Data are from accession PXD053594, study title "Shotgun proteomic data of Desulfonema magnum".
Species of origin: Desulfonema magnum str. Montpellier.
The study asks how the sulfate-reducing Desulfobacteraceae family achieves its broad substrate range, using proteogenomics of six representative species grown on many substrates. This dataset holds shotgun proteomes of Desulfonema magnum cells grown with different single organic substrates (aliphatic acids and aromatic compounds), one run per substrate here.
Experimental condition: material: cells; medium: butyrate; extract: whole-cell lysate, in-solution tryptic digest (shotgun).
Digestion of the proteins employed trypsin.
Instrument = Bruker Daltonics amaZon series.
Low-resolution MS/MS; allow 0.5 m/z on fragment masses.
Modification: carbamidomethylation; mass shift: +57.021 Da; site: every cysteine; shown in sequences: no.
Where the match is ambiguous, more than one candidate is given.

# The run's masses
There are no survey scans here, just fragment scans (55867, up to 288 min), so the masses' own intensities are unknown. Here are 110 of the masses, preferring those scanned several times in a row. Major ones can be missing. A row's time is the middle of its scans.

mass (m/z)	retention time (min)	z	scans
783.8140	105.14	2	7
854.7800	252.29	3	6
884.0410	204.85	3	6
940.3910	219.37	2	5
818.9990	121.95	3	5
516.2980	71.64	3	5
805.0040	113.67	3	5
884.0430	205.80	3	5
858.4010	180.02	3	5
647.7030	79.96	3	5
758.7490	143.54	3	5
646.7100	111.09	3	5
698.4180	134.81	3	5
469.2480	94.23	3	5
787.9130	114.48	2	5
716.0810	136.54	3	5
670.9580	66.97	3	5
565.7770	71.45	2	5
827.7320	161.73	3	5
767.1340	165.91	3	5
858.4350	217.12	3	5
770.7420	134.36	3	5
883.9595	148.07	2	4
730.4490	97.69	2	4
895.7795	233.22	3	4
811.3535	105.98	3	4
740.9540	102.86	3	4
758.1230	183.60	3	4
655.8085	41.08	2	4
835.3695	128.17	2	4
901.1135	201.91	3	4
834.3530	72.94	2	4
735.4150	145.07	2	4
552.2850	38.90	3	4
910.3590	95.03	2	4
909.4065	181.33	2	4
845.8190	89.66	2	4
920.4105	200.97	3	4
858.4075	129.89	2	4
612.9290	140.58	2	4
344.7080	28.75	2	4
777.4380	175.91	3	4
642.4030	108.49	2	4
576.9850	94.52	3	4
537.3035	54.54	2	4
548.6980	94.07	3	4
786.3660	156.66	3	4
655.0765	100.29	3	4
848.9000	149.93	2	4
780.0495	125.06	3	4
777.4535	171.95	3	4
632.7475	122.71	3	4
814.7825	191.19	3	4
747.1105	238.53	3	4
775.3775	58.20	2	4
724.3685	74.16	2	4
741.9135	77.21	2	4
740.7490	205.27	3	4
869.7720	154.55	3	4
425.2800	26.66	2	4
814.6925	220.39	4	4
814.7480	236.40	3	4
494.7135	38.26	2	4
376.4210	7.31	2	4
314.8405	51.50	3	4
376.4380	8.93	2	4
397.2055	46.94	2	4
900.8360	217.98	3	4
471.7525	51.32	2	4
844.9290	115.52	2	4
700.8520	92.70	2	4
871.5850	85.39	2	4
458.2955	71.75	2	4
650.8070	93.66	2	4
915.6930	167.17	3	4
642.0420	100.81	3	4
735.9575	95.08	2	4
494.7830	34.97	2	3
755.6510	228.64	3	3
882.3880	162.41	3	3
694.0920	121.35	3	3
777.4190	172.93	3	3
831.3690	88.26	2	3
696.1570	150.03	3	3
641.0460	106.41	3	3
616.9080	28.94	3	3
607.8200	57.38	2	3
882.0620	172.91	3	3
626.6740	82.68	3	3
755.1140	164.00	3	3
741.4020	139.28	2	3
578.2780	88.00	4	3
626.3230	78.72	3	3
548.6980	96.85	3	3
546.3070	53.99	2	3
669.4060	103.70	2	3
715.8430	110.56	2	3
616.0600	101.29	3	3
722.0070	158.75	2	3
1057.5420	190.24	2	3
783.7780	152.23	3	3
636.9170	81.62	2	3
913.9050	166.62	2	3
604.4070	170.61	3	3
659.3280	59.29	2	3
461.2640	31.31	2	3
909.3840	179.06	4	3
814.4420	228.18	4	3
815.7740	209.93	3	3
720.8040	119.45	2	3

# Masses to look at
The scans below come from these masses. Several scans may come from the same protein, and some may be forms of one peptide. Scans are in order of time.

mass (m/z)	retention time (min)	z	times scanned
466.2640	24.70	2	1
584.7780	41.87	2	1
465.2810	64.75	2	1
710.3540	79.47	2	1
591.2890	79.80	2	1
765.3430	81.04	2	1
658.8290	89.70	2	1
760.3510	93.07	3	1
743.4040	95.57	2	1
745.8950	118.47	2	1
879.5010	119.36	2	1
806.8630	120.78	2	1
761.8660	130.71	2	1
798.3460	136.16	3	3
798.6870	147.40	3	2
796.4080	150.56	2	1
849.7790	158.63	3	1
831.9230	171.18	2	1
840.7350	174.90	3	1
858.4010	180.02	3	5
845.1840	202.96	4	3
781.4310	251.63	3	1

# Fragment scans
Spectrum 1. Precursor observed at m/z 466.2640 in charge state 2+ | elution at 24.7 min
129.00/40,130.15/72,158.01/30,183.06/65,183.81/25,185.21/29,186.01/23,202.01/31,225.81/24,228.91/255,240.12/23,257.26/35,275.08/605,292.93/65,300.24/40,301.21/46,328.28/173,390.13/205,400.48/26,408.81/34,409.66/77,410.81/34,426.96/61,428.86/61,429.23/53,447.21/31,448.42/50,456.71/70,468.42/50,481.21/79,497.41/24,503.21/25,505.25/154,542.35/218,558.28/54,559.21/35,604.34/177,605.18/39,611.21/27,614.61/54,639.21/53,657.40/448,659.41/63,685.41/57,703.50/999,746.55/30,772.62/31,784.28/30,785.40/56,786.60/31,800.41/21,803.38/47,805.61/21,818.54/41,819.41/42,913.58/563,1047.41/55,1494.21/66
Top hit: IDVVDDKK
Confidence: 99%
Peaks accounted for: {"275.08": "y2", "390.13": "y3", "505.25": "y4", "604.34": "y5", "703.50": "y6", "818.54": "y7", "228.91": "b2", "328.28": "b3", "542.35": "b5", "657.40": "b6", "785.40": "b7", "130.15": "y1-NH3", "257.26": "y2-H2O", "685.41": "y6-H2O", "800.41": "y7-H2O", "639.21": "b6-H2O", "300.24": "a3", "605.18": "y5 M+1"}

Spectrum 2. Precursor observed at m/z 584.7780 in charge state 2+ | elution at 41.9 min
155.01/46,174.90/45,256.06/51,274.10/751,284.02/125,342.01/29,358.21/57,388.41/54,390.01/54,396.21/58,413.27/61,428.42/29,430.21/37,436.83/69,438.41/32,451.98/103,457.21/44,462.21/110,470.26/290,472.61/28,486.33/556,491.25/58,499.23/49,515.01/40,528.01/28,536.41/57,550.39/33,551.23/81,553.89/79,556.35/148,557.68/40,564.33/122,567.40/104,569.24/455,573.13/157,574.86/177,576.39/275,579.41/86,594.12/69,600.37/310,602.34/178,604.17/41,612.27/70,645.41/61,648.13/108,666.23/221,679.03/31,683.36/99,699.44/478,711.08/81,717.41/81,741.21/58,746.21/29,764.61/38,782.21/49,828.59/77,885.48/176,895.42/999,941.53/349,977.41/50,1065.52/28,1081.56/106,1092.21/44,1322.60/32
Top hit: GPEGEVNPDVR
Confidence: 99%
Peaks accounted for: {"274.10": "y2", "486.33": "y4", "600.37": "y5", "699.44": "y6", "828.59": "y7", "885.48": "y8", "556.35": "y10++", "155.01": "b2", "284.02": "b3", "470.26": "b5", "569.24": "b6", "683.36": "b7", "895.42": "b9", "551.23": "b6-H2O", "666.23": "b7-NH3", "977.41": "b10-NH3"}

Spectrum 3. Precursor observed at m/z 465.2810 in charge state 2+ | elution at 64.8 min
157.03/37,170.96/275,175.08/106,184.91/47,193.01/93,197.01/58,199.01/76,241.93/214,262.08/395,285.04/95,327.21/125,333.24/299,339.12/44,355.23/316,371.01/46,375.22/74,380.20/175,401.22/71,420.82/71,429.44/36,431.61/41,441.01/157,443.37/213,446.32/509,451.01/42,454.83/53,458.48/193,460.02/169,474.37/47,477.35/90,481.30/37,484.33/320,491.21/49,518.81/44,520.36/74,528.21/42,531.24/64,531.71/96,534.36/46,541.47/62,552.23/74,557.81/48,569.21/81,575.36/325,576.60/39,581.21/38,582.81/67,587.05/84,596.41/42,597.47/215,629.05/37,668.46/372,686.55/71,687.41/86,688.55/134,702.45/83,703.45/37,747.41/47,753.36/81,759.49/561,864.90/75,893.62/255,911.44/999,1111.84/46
Top hit: AVALELASR
Confidence: 99%
Peaks accounted for: {"175.08": "y1", "262.08": "y2", "333.24": "y3", "446.32": "y4", "575.36": "y5", "688.55": "y6", "759.49": "y7", "380.20": "y7++", "355.23": "b4", "484.33": "b5", "597.47": "b6", "668.46": "b7"}

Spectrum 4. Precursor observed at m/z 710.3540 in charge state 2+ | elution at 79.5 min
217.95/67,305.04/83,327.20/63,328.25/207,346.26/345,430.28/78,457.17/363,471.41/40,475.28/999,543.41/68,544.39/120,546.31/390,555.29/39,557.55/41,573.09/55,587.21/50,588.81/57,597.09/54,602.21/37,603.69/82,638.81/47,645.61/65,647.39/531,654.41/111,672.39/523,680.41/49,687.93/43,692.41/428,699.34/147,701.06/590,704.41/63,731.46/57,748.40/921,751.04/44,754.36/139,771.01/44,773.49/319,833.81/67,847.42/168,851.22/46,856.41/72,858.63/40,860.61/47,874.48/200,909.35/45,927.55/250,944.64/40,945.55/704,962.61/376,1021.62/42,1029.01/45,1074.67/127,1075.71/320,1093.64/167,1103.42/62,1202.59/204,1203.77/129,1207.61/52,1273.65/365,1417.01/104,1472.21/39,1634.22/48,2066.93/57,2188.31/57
Top hit: GGVIMDVTTAEQAK
Confidence: 99%
Peaks accounted for: {"346.26": "y3", "475.28": "y4", "546.31": "y5", "647.39": "y6", "748.40": "y7", "847.42": "y8", "962.61": "y9", "1093.64": "y10", "603.69": "y11++", "327.20": "b4", "672.39": "b7", "773.49": "b8", "874.48": "b9", "945.55": "b10", "1074.67": "b11", "1202.59": "b12", "1273.65": "b13", "328.25": "y3-H2O", "731.46": "y7-NH3", "944.64": "y9-H2O", "555.29": "b6-H2O", "654.41": "b7-H2O", "856.41": "b9-H2O", "927.55": "b10-H2O", "430.28": "a5", "701.06": "prec-H2O++", "1203.77": "b12 M+1"}

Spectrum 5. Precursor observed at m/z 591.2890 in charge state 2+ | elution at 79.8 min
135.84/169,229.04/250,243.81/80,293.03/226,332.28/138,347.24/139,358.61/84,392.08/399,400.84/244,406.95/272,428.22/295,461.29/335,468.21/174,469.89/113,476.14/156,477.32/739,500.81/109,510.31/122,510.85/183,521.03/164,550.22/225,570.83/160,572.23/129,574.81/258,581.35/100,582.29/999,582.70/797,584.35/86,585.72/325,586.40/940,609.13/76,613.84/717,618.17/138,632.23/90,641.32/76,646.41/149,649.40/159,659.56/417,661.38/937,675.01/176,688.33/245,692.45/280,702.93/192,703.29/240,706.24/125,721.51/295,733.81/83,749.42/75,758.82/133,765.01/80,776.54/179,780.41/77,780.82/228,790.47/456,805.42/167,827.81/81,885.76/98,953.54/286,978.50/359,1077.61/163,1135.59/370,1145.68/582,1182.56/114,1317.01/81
Top hit: DLYESIEQGK
Confidence: 99%
Peaks accounted for: {"332.28": "y3", "461.29": "y4", "661.38": "y6", "790.47": "y7", "953.54": "y8", "477.32": "y8++", "229.04": "b2", "392.08": "b3", "721.51": "b6", "978.50": "b8", "703.29": "b6-H2O", "582.29": "prec-H2O++"}

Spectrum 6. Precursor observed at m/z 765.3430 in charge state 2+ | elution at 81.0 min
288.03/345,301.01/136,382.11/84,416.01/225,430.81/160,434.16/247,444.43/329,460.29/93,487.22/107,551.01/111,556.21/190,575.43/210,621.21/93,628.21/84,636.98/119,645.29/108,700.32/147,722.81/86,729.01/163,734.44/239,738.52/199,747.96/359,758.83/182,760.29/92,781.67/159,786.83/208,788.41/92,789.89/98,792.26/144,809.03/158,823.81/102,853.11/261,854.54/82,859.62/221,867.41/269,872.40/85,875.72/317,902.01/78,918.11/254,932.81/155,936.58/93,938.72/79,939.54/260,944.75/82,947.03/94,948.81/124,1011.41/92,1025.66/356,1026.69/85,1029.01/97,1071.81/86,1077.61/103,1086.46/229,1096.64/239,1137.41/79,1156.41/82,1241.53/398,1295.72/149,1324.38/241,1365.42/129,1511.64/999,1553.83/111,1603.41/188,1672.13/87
Top hit: SGSSDASAEYMGVIR
Confidence: 99%
Peaks accounted for: {"288.03": "y2", "444.43": "y4", "575.43": "y5", "738.52": "y6", "867.41": "y7", "938.72": "y8", "1025.66": "y9", "1096.64": "y10", "434.16": "b5", "792.26": "b9", "1086.46": "b11", "301.01": "b4-H2O", "487.22": "b6-H2O", "645.29": "b8-H2O", "1026.69": "y9 M+1"}

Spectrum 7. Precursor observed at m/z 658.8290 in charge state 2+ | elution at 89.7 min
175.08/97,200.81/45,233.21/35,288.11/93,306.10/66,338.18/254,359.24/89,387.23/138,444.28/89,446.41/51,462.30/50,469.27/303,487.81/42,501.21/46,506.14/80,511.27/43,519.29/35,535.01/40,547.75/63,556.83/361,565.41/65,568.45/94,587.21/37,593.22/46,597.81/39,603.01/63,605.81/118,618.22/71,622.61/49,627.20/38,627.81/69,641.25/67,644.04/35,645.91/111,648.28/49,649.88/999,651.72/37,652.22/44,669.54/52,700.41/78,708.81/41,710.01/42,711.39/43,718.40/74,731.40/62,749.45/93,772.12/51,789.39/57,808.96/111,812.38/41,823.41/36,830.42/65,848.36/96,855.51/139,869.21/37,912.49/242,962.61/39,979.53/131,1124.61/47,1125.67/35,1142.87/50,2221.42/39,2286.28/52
Top hit: GFTVGGETVMYR
Confidence: 99%
Peaks accounted for: {"175.08": "y1", "338.18": "y2", "469.27": "y3", "568.45": "y4", "669.54": "y5", "855.51": "y7", "912.49": "y8", "556.83": "y10++", "306.10": "b3", "462.30": "b5", "519.29": "b6", "648.28": "b7", "749.45": "b8", "848.36": "b9", "979.53": "b10", "652.22": "y5-NH3", "288.11": "b3-H2O", "387.23": "b4-H2O", "444.28": "b5-H2O", "501.21": "b6-H2O", "731.40": "b8-H2O", "830.42": "b9-H2O", "1124.61": "b11-H2O", "649.88": "prec-H2O++", "1125.67": "b11-H2O M+1"}

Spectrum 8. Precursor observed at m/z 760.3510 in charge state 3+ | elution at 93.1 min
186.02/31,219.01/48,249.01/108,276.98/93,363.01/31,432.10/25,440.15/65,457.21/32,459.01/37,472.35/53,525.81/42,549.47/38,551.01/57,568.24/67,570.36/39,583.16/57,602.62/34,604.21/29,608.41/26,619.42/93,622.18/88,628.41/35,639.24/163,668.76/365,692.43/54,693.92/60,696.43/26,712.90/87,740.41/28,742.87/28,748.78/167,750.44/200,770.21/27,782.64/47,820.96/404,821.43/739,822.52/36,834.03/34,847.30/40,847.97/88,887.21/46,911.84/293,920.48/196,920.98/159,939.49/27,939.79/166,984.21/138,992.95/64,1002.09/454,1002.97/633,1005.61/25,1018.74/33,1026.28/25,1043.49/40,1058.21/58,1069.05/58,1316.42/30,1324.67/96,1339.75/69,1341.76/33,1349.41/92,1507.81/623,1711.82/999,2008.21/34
Top hit: FEYQATDSTPAEPEKIPMPK
Confidence: 99%
Peaks accounted for: {"472.35": "y4", "939.49": "y8", "570.36": "y10++", "712.90": "y13++", "820.96": "y15++", "1711.82": "y16", "920.48": "y17++", "1002.09": "y18++", "276.98": "b2", "440.15": "b3", "568.24": "b4", "639.24": "b5", "740.41": "b6", "1043.49": "b9", "847.97": "b15++", "1018.74": "b18++", "696.43": "y6-NH3", "992.95": "y18-H2O++", "622.18": "b5-NH3", "249.01": "a2", "911.84": "y17-NH3++ or y17-H2O++"}

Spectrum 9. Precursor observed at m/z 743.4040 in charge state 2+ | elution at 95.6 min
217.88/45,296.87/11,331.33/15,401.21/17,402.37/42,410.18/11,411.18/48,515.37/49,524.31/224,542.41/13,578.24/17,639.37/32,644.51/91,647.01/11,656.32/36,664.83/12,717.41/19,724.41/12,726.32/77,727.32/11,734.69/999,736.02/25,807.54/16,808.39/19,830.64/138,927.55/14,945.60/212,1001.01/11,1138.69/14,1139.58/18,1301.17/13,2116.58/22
Top hit: QGQNLDSVEIALAK
Confidence: 99%
Peaks accounted for: {"331.33": "y3", "402.37": "y4", "515.37": "y5", "644.51": "y6", "830.64": "y8", "945.60": "y9", "656.32": "b6", "927.55": "y9-H2O", "411.18": "b4-NH3", "524.31": "b5-NH3", "639.37": "b6-NH3", "726.32": "b7-NH3", "1138.69": "b11-NH3", "734.69": "prec-H2O++", "727.32": "b7-NH3 M+1"}

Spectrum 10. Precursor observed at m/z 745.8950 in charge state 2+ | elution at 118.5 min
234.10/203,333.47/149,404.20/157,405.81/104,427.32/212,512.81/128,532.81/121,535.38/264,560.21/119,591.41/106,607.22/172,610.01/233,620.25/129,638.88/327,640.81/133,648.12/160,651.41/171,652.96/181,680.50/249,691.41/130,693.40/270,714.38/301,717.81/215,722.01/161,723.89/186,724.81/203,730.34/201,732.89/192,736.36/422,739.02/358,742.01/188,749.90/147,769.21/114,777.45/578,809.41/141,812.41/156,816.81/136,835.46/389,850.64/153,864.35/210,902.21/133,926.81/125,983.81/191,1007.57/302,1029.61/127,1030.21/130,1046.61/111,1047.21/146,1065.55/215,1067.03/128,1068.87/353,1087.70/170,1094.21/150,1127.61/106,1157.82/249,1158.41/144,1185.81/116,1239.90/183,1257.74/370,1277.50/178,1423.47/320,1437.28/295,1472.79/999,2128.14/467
Top hit: LTVLGDDELMAVSK
Confidence: 99%
Peaks accounted for: {"234.10": "y2", "333.47": "y3", "404.20": "y4", "535.38": "y5", "777.45": "y7", "1007.57": "y9", "532.81": "y10++", "638.88": "y12++", "427.32": "b4", "714.38": "b7", "1087.70": "b10", "1158.41": "b11", "1257.74": "b12", "680.50": "y13-H2O++"}

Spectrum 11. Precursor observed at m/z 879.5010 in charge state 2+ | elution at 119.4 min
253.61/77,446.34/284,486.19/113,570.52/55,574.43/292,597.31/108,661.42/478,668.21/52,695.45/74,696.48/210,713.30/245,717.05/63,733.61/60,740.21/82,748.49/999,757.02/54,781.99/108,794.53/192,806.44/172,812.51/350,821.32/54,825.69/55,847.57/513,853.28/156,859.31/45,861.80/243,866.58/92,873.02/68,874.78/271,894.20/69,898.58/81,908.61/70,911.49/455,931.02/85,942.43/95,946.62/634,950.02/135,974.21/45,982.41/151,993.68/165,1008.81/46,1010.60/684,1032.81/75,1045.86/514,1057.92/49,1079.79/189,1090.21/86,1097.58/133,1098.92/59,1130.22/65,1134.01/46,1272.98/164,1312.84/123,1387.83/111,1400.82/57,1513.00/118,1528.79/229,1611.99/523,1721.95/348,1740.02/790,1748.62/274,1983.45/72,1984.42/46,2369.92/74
Top hit: ITGVDQVVVVSSQSLVK
Confidence: 99%
Peaks accounted for: {"446.34": "y4", "574.43": "y5", "661.42": "y6", "748.49": "y7", "847.57": "y8", "946.62": "y9", "1045.86": "y10", "1272.98": "y12", "1387.83": "y13", "486.19": "b5", "713.30": "b7", "812.51": "b8", "911.49": "b9", "1010.60": "b10", "1097.58": "b11", "1312.84": "b13", "1513.00": "b15", "1611.99": "b16", "597.31": "b6-NH3", "695.45": "b7-H2O", "696.48": "b7-NH3", "794.53": "b8-H2O", "993.68": "b10-NH3", "1079.79": "b11-H2O"}

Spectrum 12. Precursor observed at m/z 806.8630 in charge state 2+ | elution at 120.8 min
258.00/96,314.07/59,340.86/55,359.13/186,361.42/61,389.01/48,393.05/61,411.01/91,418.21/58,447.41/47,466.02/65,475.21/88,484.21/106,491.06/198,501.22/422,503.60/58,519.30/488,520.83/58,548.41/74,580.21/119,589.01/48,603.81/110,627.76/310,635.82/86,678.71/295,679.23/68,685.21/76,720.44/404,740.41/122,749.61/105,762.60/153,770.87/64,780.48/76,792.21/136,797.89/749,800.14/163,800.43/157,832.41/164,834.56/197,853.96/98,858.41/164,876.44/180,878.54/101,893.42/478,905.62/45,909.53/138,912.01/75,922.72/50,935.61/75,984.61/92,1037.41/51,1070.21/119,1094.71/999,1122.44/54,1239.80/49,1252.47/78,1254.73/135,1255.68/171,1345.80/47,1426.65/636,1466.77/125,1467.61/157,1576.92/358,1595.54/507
Top hit: DAATCPYNPFDLTK
Confidence: 99%
Peaks accounted for: {"361.42": "y3", "720.44": "y6", "834.56": "y7", "1094.71": "y9", "1254.73": "y10", "627.76": "y10++", "678.71": "y11++", "1426.65": "y12", "749.61": "y13++", "258.00": "b3", "359.13": "b4", "519.30": "b5", "893.42": "b8", "1252.47": "b11", "1466.77": "b13", "740.41": "y13-H2O++", "501.22": "b5-H2O", "876.44": "b8-NH3", "797.89": "prec-H2O++"}

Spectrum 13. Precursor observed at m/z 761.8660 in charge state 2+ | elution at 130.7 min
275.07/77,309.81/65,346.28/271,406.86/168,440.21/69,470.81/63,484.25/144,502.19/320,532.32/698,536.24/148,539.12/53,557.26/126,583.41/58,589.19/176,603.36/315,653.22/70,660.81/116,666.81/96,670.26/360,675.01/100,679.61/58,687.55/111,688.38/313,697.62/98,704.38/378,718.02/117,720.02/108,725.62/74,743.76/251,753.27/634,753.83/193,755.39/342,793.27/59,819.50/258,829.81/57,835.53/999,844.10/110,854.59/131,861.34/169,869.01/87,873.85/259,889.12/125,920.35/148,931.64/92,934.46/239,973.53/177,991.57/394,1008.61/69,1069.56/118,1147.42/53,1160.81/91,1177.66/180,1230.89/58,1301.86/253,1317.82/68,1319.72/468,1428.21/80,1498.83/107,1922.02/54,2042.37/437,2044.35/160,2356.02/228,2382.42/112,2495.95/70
Top hit: DSEGLSVMTAWAAGK
Confidence: 99%
Peaks accounted for: {"275.07": "y3", "346.28": "y4", "532.32": "y5", "603.36": "y6", "704.38": "y7", "835.53": "y8", "934.46": "y9", "660.81": "y13++", "502.19": "b5", "589.19": "b6", "688.38": "b7", "819.50": "b8", "920.35": "b9", "991.57": "b10", "1177.66": "b11", "1319.72": "b13", "687.55": "y7-NH3", "484.25": "b5-H2O", "670.26": "b7-H2O", "973.53": "b10-H2O", "753.27": "prec-H2O++", "753.83": "prec-NH3++"}

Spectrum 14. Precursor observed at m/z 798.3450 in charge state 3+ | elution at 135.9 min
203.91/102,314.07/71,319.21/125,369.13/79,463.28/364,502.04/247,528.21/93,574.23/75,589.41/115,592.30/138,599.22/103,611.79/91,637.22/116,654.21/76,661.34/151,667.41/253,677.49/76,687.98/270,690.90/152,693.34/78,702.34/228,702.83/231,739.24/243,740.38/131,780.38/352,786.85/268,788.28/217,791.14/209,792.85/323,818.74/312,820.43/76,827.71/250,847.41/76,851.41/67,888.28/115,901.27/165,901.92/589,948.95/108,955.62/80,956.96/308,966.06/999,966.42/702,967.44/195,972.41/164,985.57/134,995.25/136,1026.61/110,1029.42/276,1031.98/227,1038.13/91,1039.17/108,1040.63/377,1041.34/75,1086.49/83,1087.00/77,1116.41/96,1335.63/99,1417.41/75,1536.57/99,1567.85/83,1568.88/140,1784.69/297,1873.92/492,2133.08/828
Top hit: EMAMGADNGIHLLDDAFEGSDGK
Confidence: 99%
Peaks accounted for: {"319.21": "y3", "203.91": "y4++", "592.30": "y6", "1040.63": "y10", "702.34": "y13++", "1873.92": "y18", "2133.08": "y21", "820.43": "b8", "677.49": "b13++", "827.71": "b16++", "1038.13": "b20++", "574.23": "y6-H2O", "693.34": "y13-H2O++", "314.07": "b3-H2O", "972.41": "b10-H2O", "611.79": "b12-H2O++", "1335.63": "b13-H2O", "985.57": "b19-H2O++", "1086.49": "b21-H2O++", "463.28": "y5 or b4", "956.96": "b18-H2O++ or y19-H2O++", "966.06": "y19++ or b18++", "1029.42": "b20-H2O++ or b20-NH3++"}

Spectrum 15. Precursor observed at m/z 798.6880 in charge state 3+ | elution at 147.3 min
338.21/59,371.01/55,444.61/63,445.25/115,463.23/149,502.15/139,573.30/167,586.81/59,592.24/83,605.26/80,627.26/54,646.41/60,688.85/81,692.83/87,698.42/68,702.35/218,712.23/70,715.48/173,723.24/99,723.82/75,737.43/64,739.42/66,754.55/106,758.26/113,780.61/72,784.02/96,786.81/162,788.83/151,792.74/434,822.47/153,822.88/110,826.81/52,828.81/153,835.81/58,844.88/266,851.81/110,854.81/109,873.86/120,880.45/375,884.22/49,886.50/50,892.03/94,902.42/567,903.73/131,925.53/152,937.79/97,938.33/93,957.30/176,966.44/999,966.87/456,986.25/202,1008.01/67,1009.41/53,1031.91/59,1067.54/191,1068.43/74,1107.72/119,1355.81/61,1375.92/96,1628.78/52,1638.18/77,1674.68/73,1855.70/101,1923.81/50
Top hit: EMAMGADN[+0.9840]GIHLLDDAFEGSDGK
Confidence: 90%
Peaks accounted for: {"592.24": "y6", "739.42": "y7", "925.53": "y9", "702.35": "y13++", "844.88": "y16++", "937.79": "y18++", "1031.91": "y20++", "1067.54": "y21++", "712.23": "y21+++", "828.81": "b16++", "502.15": "b5-H2O", "573.30": "b6-H2O", "784.02": "b15-H2O++", "986.25": "b19-H2O++", "445.25": "b4-H2O or y5-H2O", "463.23": "y5 or b4", "966.44": "y19++ or b18++"}

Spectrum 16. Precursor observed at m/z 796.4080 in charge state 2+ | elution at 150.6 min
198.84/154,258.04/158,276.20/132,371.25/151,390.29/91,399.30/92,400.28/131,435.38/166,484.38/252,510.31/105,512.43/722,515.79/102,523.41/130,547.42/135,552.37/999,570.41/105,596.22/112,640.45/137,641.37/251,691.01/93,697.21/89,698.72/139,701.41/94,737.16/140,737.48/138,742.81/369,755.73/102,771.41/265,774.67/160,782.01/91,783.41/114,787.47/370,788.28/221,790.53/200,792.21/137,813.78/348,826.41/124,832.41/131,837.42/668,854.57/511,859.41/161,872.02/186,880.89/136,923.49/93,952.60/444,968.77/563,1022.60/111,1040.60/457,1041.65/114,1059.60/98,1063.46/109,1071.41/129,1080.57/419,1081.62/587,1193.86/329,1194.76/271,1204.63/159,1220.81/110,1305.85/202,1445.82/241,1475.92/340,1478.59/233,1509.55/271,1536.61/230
Top hit: GPMLLQDVWYLEK
Confidence: 99%
Peaks accounted for: {"276.20": "y2", "552.37": "y4", "837.42": "y6", "952.60": "y7", "1080.57": "y8", "1193.86": "y9", "399.30": "b4", "512.43": "b5", "640.45": "b6", "854.57": "b8", "1040.60": "b9", "1445.82": "b12", "737.48": "b7-H2O", "1022.60": "b9-H2O", "484.38": "a5", "371.25": "a4 or y3-H2O", "787.47": "prec-H2O++", "1041.65": "b9 M+1", "1194.76": "y9 M+1"}

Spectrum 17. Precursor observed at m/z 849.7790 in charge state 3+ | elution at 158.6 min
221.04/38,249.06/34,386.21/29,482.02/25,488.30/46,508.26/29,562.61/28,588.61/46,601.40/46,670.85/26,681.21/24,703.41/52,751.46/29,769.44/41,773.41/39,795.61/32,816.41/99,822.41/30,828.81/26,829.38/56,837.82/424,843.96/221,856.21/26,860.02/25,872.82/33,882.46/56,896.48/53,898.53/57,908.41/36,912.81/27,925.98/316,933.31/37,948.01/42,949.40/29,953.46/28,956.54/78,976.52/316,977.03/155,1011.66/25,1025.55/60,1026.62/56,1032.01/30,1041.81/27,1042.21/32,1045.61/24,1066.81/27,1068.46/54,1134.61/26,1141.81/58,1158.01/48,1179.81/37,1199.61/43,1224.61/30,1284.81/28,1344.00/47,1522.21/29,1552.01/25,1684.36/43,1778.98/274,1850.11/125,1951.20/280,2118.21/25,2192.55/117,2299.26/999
Top hit: TFYNATAFAAVVASDISDADLEKK
Confidence: 90%
Peaks accounted for: {"703.41": "y6", "1778.98": "y17", "1850.11": "y18", "925.98": "y18++", "1951.20": "y19", "1011.66": "y20++", "2299.26": "y22", "249.06": "b2", "769.44": "b7", "386.21": "y3-H2O", "2118.21": "y21-H2O", "508.26": "b4-H2O", "751.46": "b7-H2O", "898.53": "b8-H2O", "816.41": "y16++ or y23+++", "843.96": "prec-H2O+++"}

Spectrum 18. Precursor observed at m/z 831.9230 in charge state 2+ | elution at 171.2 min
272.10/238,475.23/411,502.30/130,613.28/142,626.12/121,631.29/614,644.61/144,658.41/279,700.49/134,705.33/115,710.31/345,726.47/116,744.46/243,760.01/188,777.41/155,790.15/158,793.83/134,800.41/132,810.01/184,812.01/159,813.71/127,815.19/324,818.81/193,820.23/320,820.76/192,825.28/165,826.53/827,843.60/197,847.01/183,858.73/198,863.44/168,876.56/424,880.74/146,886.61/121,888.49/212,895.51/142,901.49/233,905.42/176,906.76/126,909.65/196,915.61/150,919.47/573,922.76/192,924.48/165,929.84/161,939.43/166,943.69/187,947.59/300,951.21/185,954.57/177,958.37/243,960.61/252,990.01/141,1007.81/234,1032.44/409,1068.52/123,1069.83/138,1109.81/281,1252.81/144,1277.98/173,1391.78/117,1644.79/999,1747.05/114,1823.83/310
Top hit: DLFVMVDVIEDDPR
Confidence: 99%
Peaks accounted for: {"272.10": "y2", "502.30": "y4", "631.29": "y5", "744.46": "y6", "843.60": "y7", "958.37": "y8", "644.61": "y11++", "475.23": "b4", "705.33": "b6", "820.23": "b7", "919.47": "b8", "1032.44": "b9", "1391.78": "b12", "613.28": "y5-H2O", "901.49": "b8-H2O"}

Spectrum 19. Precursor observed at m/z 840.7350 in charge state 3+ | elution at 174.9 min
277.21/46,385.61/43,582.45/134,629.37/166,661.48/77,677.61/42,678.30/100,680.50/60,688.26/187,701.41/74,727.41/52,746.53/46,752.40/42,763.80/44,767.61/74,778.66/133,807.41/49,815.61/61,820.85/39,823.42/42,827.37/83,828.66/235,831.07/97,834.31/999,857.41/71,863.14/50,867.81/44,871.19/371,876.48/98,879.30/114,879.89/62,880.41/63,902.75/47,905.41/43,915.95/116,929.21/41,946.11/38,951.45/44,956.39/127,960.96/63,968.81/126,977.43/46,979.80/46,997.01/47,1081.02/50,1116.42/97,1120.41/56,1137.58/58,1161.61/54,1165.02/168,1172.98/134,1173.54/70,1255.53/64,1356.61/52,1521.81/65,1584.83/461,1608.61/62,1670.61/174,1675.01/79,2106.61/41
Top hit: FYTEEGNWDLVGNNTPVFFLR at M+2
Confidence: 35%
Not ruled out: FYTEEGN[+0.9840]WDLVGNNTPVFFLR at M+1, probability 30%; FYTEEGNWDLVGN[+0.9840]NTPVFFLR at M+1, probability 15%; FYTEEGNWDLVGNN[+0.9840]TPVFFLR at M+1, probability 10%
A deamidated peptide is hard to tell from a heavier isotope of the unmodified one.
Fragments explained for the first candidate: {"582.45": "y4", "778.66": "y6", "879.30": "y7", "1165.02": "y10", "746.53": "y13++", "727.41": "b6", "1255.53": "b10", "678.30": "b11++", "763.80": "b13++", "871.19": "b15++", "968.81": "b17++", "1116.42": "b19++", "1172.98": "b20++", "915.95": "y16-H2O++", "823.42": "b7-H2O", "834.31": "prec-H2O+++"}

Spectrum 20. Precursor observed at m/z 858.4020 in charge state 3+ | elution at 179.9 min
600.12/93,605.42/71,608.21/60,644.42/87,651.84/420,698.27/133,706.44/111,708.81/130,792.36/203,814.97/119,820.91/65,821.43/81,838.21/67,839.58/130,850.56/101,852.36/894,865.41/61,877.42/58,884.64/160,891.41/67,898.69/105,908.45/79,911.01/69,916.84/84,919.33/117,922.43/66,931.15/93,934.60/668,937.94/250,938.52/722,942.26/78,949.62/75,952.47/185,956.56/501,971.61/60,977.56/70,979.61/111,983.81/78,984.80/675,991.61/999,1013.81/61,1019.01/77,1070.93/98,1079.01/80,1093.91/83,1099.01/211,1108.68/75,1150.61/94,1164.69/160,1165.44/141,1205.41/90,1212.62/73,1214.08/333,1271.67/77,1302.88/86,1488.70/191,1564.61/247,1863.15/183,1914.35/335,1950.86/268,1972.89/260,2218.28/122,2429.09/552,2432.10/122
Top hit: DPNICVGTVEGEPTLGDITDMLVK
Confidence: 90%
Peaks accounted for: {"605.42": "y5", "706.44": "y6", "934.60": "y8", "991.61": "y9", "1302.88": "y12", "651.84": "y12++", "1488.70": "y14", "937.94": "y18++", "600.12": "b5", "956.56": "b9", "1271.67": "b12", "792.36": "b15++", "984.80": "b19++", "1164.69": "b22++", "1214.08": "b23++", "839.58": "b8-H2O", "1099.01": "b21-H2O++", "852.36": "prec-H2O+++"}

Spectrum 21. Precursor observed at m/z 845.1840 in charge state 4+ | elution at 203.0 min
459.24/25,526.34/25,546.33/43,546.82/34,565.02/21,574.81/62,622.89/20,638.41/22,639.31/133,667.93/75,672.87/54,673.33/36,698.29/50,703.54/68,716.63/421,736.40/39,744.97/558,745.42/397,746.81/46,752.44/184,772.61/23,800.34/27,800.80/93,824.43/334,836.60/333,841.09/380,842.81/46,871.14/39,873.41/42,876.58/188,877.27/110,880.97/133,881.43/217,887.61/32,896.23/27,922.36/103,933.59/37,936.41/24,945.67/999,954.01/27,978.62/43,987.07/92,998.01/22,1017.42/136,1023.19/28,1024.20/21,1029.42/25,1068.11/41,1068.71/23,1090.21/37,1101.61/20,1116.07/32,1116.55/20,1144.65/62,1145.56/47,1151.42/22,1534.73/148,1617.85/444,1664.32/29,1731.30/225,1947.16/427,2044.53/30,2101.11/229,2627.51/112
Top hit: RADYFVPELGEGAEILEGSTDEVIEELIKR
Confidence: 99%
Peaks accounted for: {"565.02": "y9++", "672.87": "y11++", "716.63": "y12++", "744.97": "y13++", "1617.85": "y14", "922.36": "y16++", "987.07": "y17++", "2101.11": "y19", "1116.07": "y20++", "800.80": "y22+++", "876.58": "y24+++", "752.44": "b6", "546.33": "b9++", "574.81": "b10++", "639.31": "b11++", "667.93": "b12++", "703.54": "b13++", "1534.73": "b14", "824.43": "b15++", "881.43": "b16++", "945.67": "b17++", "1947.16": "b18", "1017.42": "b19++", "1068.11": "b20++", "936.41": "b17-H2O++", "1116.55": "b21-H2O++", "841.09": "prec-H2O++++"}

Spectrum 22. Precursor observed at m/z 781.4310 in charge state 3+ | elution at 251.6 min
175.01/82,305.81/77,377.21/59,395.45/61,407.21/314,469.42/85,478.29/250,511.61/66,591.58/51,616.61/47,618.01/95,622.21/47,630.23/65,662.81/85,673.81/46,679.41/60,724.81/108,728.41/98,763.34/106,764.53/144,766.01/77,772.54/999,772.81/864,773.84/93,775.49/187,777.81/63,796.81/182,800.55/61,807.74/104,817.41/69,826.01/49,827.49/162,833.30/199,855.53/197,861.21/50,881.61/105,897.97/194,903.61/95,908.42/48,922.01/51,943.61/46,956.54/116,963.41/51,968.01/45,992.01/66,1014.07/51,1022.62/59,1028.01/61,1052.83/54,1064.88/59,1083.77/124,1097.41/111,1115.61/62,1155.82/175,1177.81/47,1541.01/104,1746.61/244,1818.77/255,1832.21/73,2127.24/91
Top hit: IAEDAGAVAVM[+15.9949]ALERLPSDIRK at M+1
Confidence: 35%
Not ruled out: YLPDGTIDFLGRIDHQVKVR, probability 10%; IAEDAGAVAVMALERLP[+15.9949]SDIRK at M+1, probability 10%
Fragments explained for the first candidate: {"772.54": "y13++", "807.74": "y14++", "922.01": "y17++", "1115.61": "b12", "679.41": "b14++", "963.41": "b19++", "763.34": "y13-H2O++", "775.49": "prec-H2O+++"}

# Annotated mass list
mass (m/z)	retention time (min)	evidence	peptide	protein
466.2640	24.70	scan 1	IDVVDDKK	Electron transfer flavoprotein subunit beta (A0A975BGM3)
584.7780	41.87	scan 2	GPEGEVNPDVR	Glyoxalase domain-containing protein (A0A975GT98)
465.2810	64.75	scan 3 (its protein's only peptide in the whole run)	AVALELASR	fabG (rests on one peptide)
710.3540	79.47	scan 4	GGVIMDVTTAEQAK	pdxS
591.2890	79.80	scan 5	DLYESIEQGK	katA
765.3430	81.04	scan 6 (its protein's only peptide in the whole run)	SGSSDASAEYMGVIR	M18 family aminopeptidase (A0A975BQI3) (rests on one peptide)
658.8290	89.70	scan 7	GFTVGGETVMYR	cdhE
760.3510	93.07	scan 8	FEYQATDSTPAEPEKIPMPK	rnfC2
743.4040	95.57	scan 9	QGQNLDSVEIALAK	Anaerobic cobalt chelatase (A0A975BN45)
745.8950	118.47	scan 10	LTVLGDDELMAVSK	pdxS
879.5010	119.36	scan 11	ITGVDQVVVVSSQSLVK	rnfC2
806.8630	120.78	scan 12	DAATCPYNPFDLTK	katA
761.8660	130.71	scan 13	DSEGLSVMTAWAAGK	cdhE
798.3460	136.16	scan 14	EMAMGADNGIHLLDDAFEGSDGK	Electron transfer flavoprotein subunit beta (A0A975BGM3)
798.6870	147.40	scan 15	EMAMGADN[+0.9840]GIHLLDDAFEGSDGK	Electron transfer flavoprotein subunit beta (A0A975BGM3)
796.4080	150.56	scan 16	GPMLLQDVWYLEK	katA
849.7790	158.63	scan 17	TFYNATAFAAVVASDISDADLEKK	cdhE
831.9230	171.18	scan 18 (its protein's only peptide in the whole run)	DLFVMVDVIEDDPR	Uncharacterized protein (A0A975BIG6) (rests on one peptide)
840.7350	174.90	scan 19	FYTEEGNWDLVGNNTPVFFLR at M+2 (uncertain)	katA
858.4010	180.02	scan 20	DPNICVGTVEGEPTLGDITDMLVK	Anaerobic cobalt chelatase (A0A975BN45)
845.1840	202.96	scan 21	RADYFVPELGEGAEILEGSTDEVIEELIKR	Electron transfer flavoprotein subunit beta (A0A975BGM3)
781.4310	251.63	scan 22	IAEDAGAVAVM[+15.9949]ALERLPSDIRK at M+1 (only a guess)	pdxS, if the peptide is right

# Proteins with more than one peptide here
- Scans 1, 14, 15 and 21: 3 peptides of Electron transfer flavoprotein subunit beta (dnm_006990, A0A975BGM3). These scans cover residues 75-97, 147-154 and 226-255 of its 263 residues.
- Scans 4 and 10: 2 peptides of Pyridoxal 5'-phosphate synthase subunit PdxS (pdxS, A0A975GRR1). These scans cover residues 18-31 and 173-186 of its 293 residues. Scan 22 may belong here too.
- Scans 5, 12, 16 and 19: 4 peptides of Catalase (katA, A0A975BKI2). These scans cover residues 28-40, 116-136, 244-253 and 268-281 of its 487 residues.
- Scans 7, 13 and 17: 3 peptides of Acetyl-CoA decarbonylase/synthase complex, subunit gamma (cdhE, A0A975BHJ2). These scans cover residues 72-83, 87-110 and 369-383 of its 446 residues.
- Scans 8 and 11: 2 peptides of Ion-translocating oxidoreductase complex, subunit C (rnfC2, A0A975GSK6). These scans cover residues 14-33 and 185-201 of its 430 residues.
- Scans 9 and 20: 2 peptides of Anaerobic cobalt chelatase (dnm_048060, A0A975BN45). These scans cover residues 85-98 and 200-223 of its 293 residues.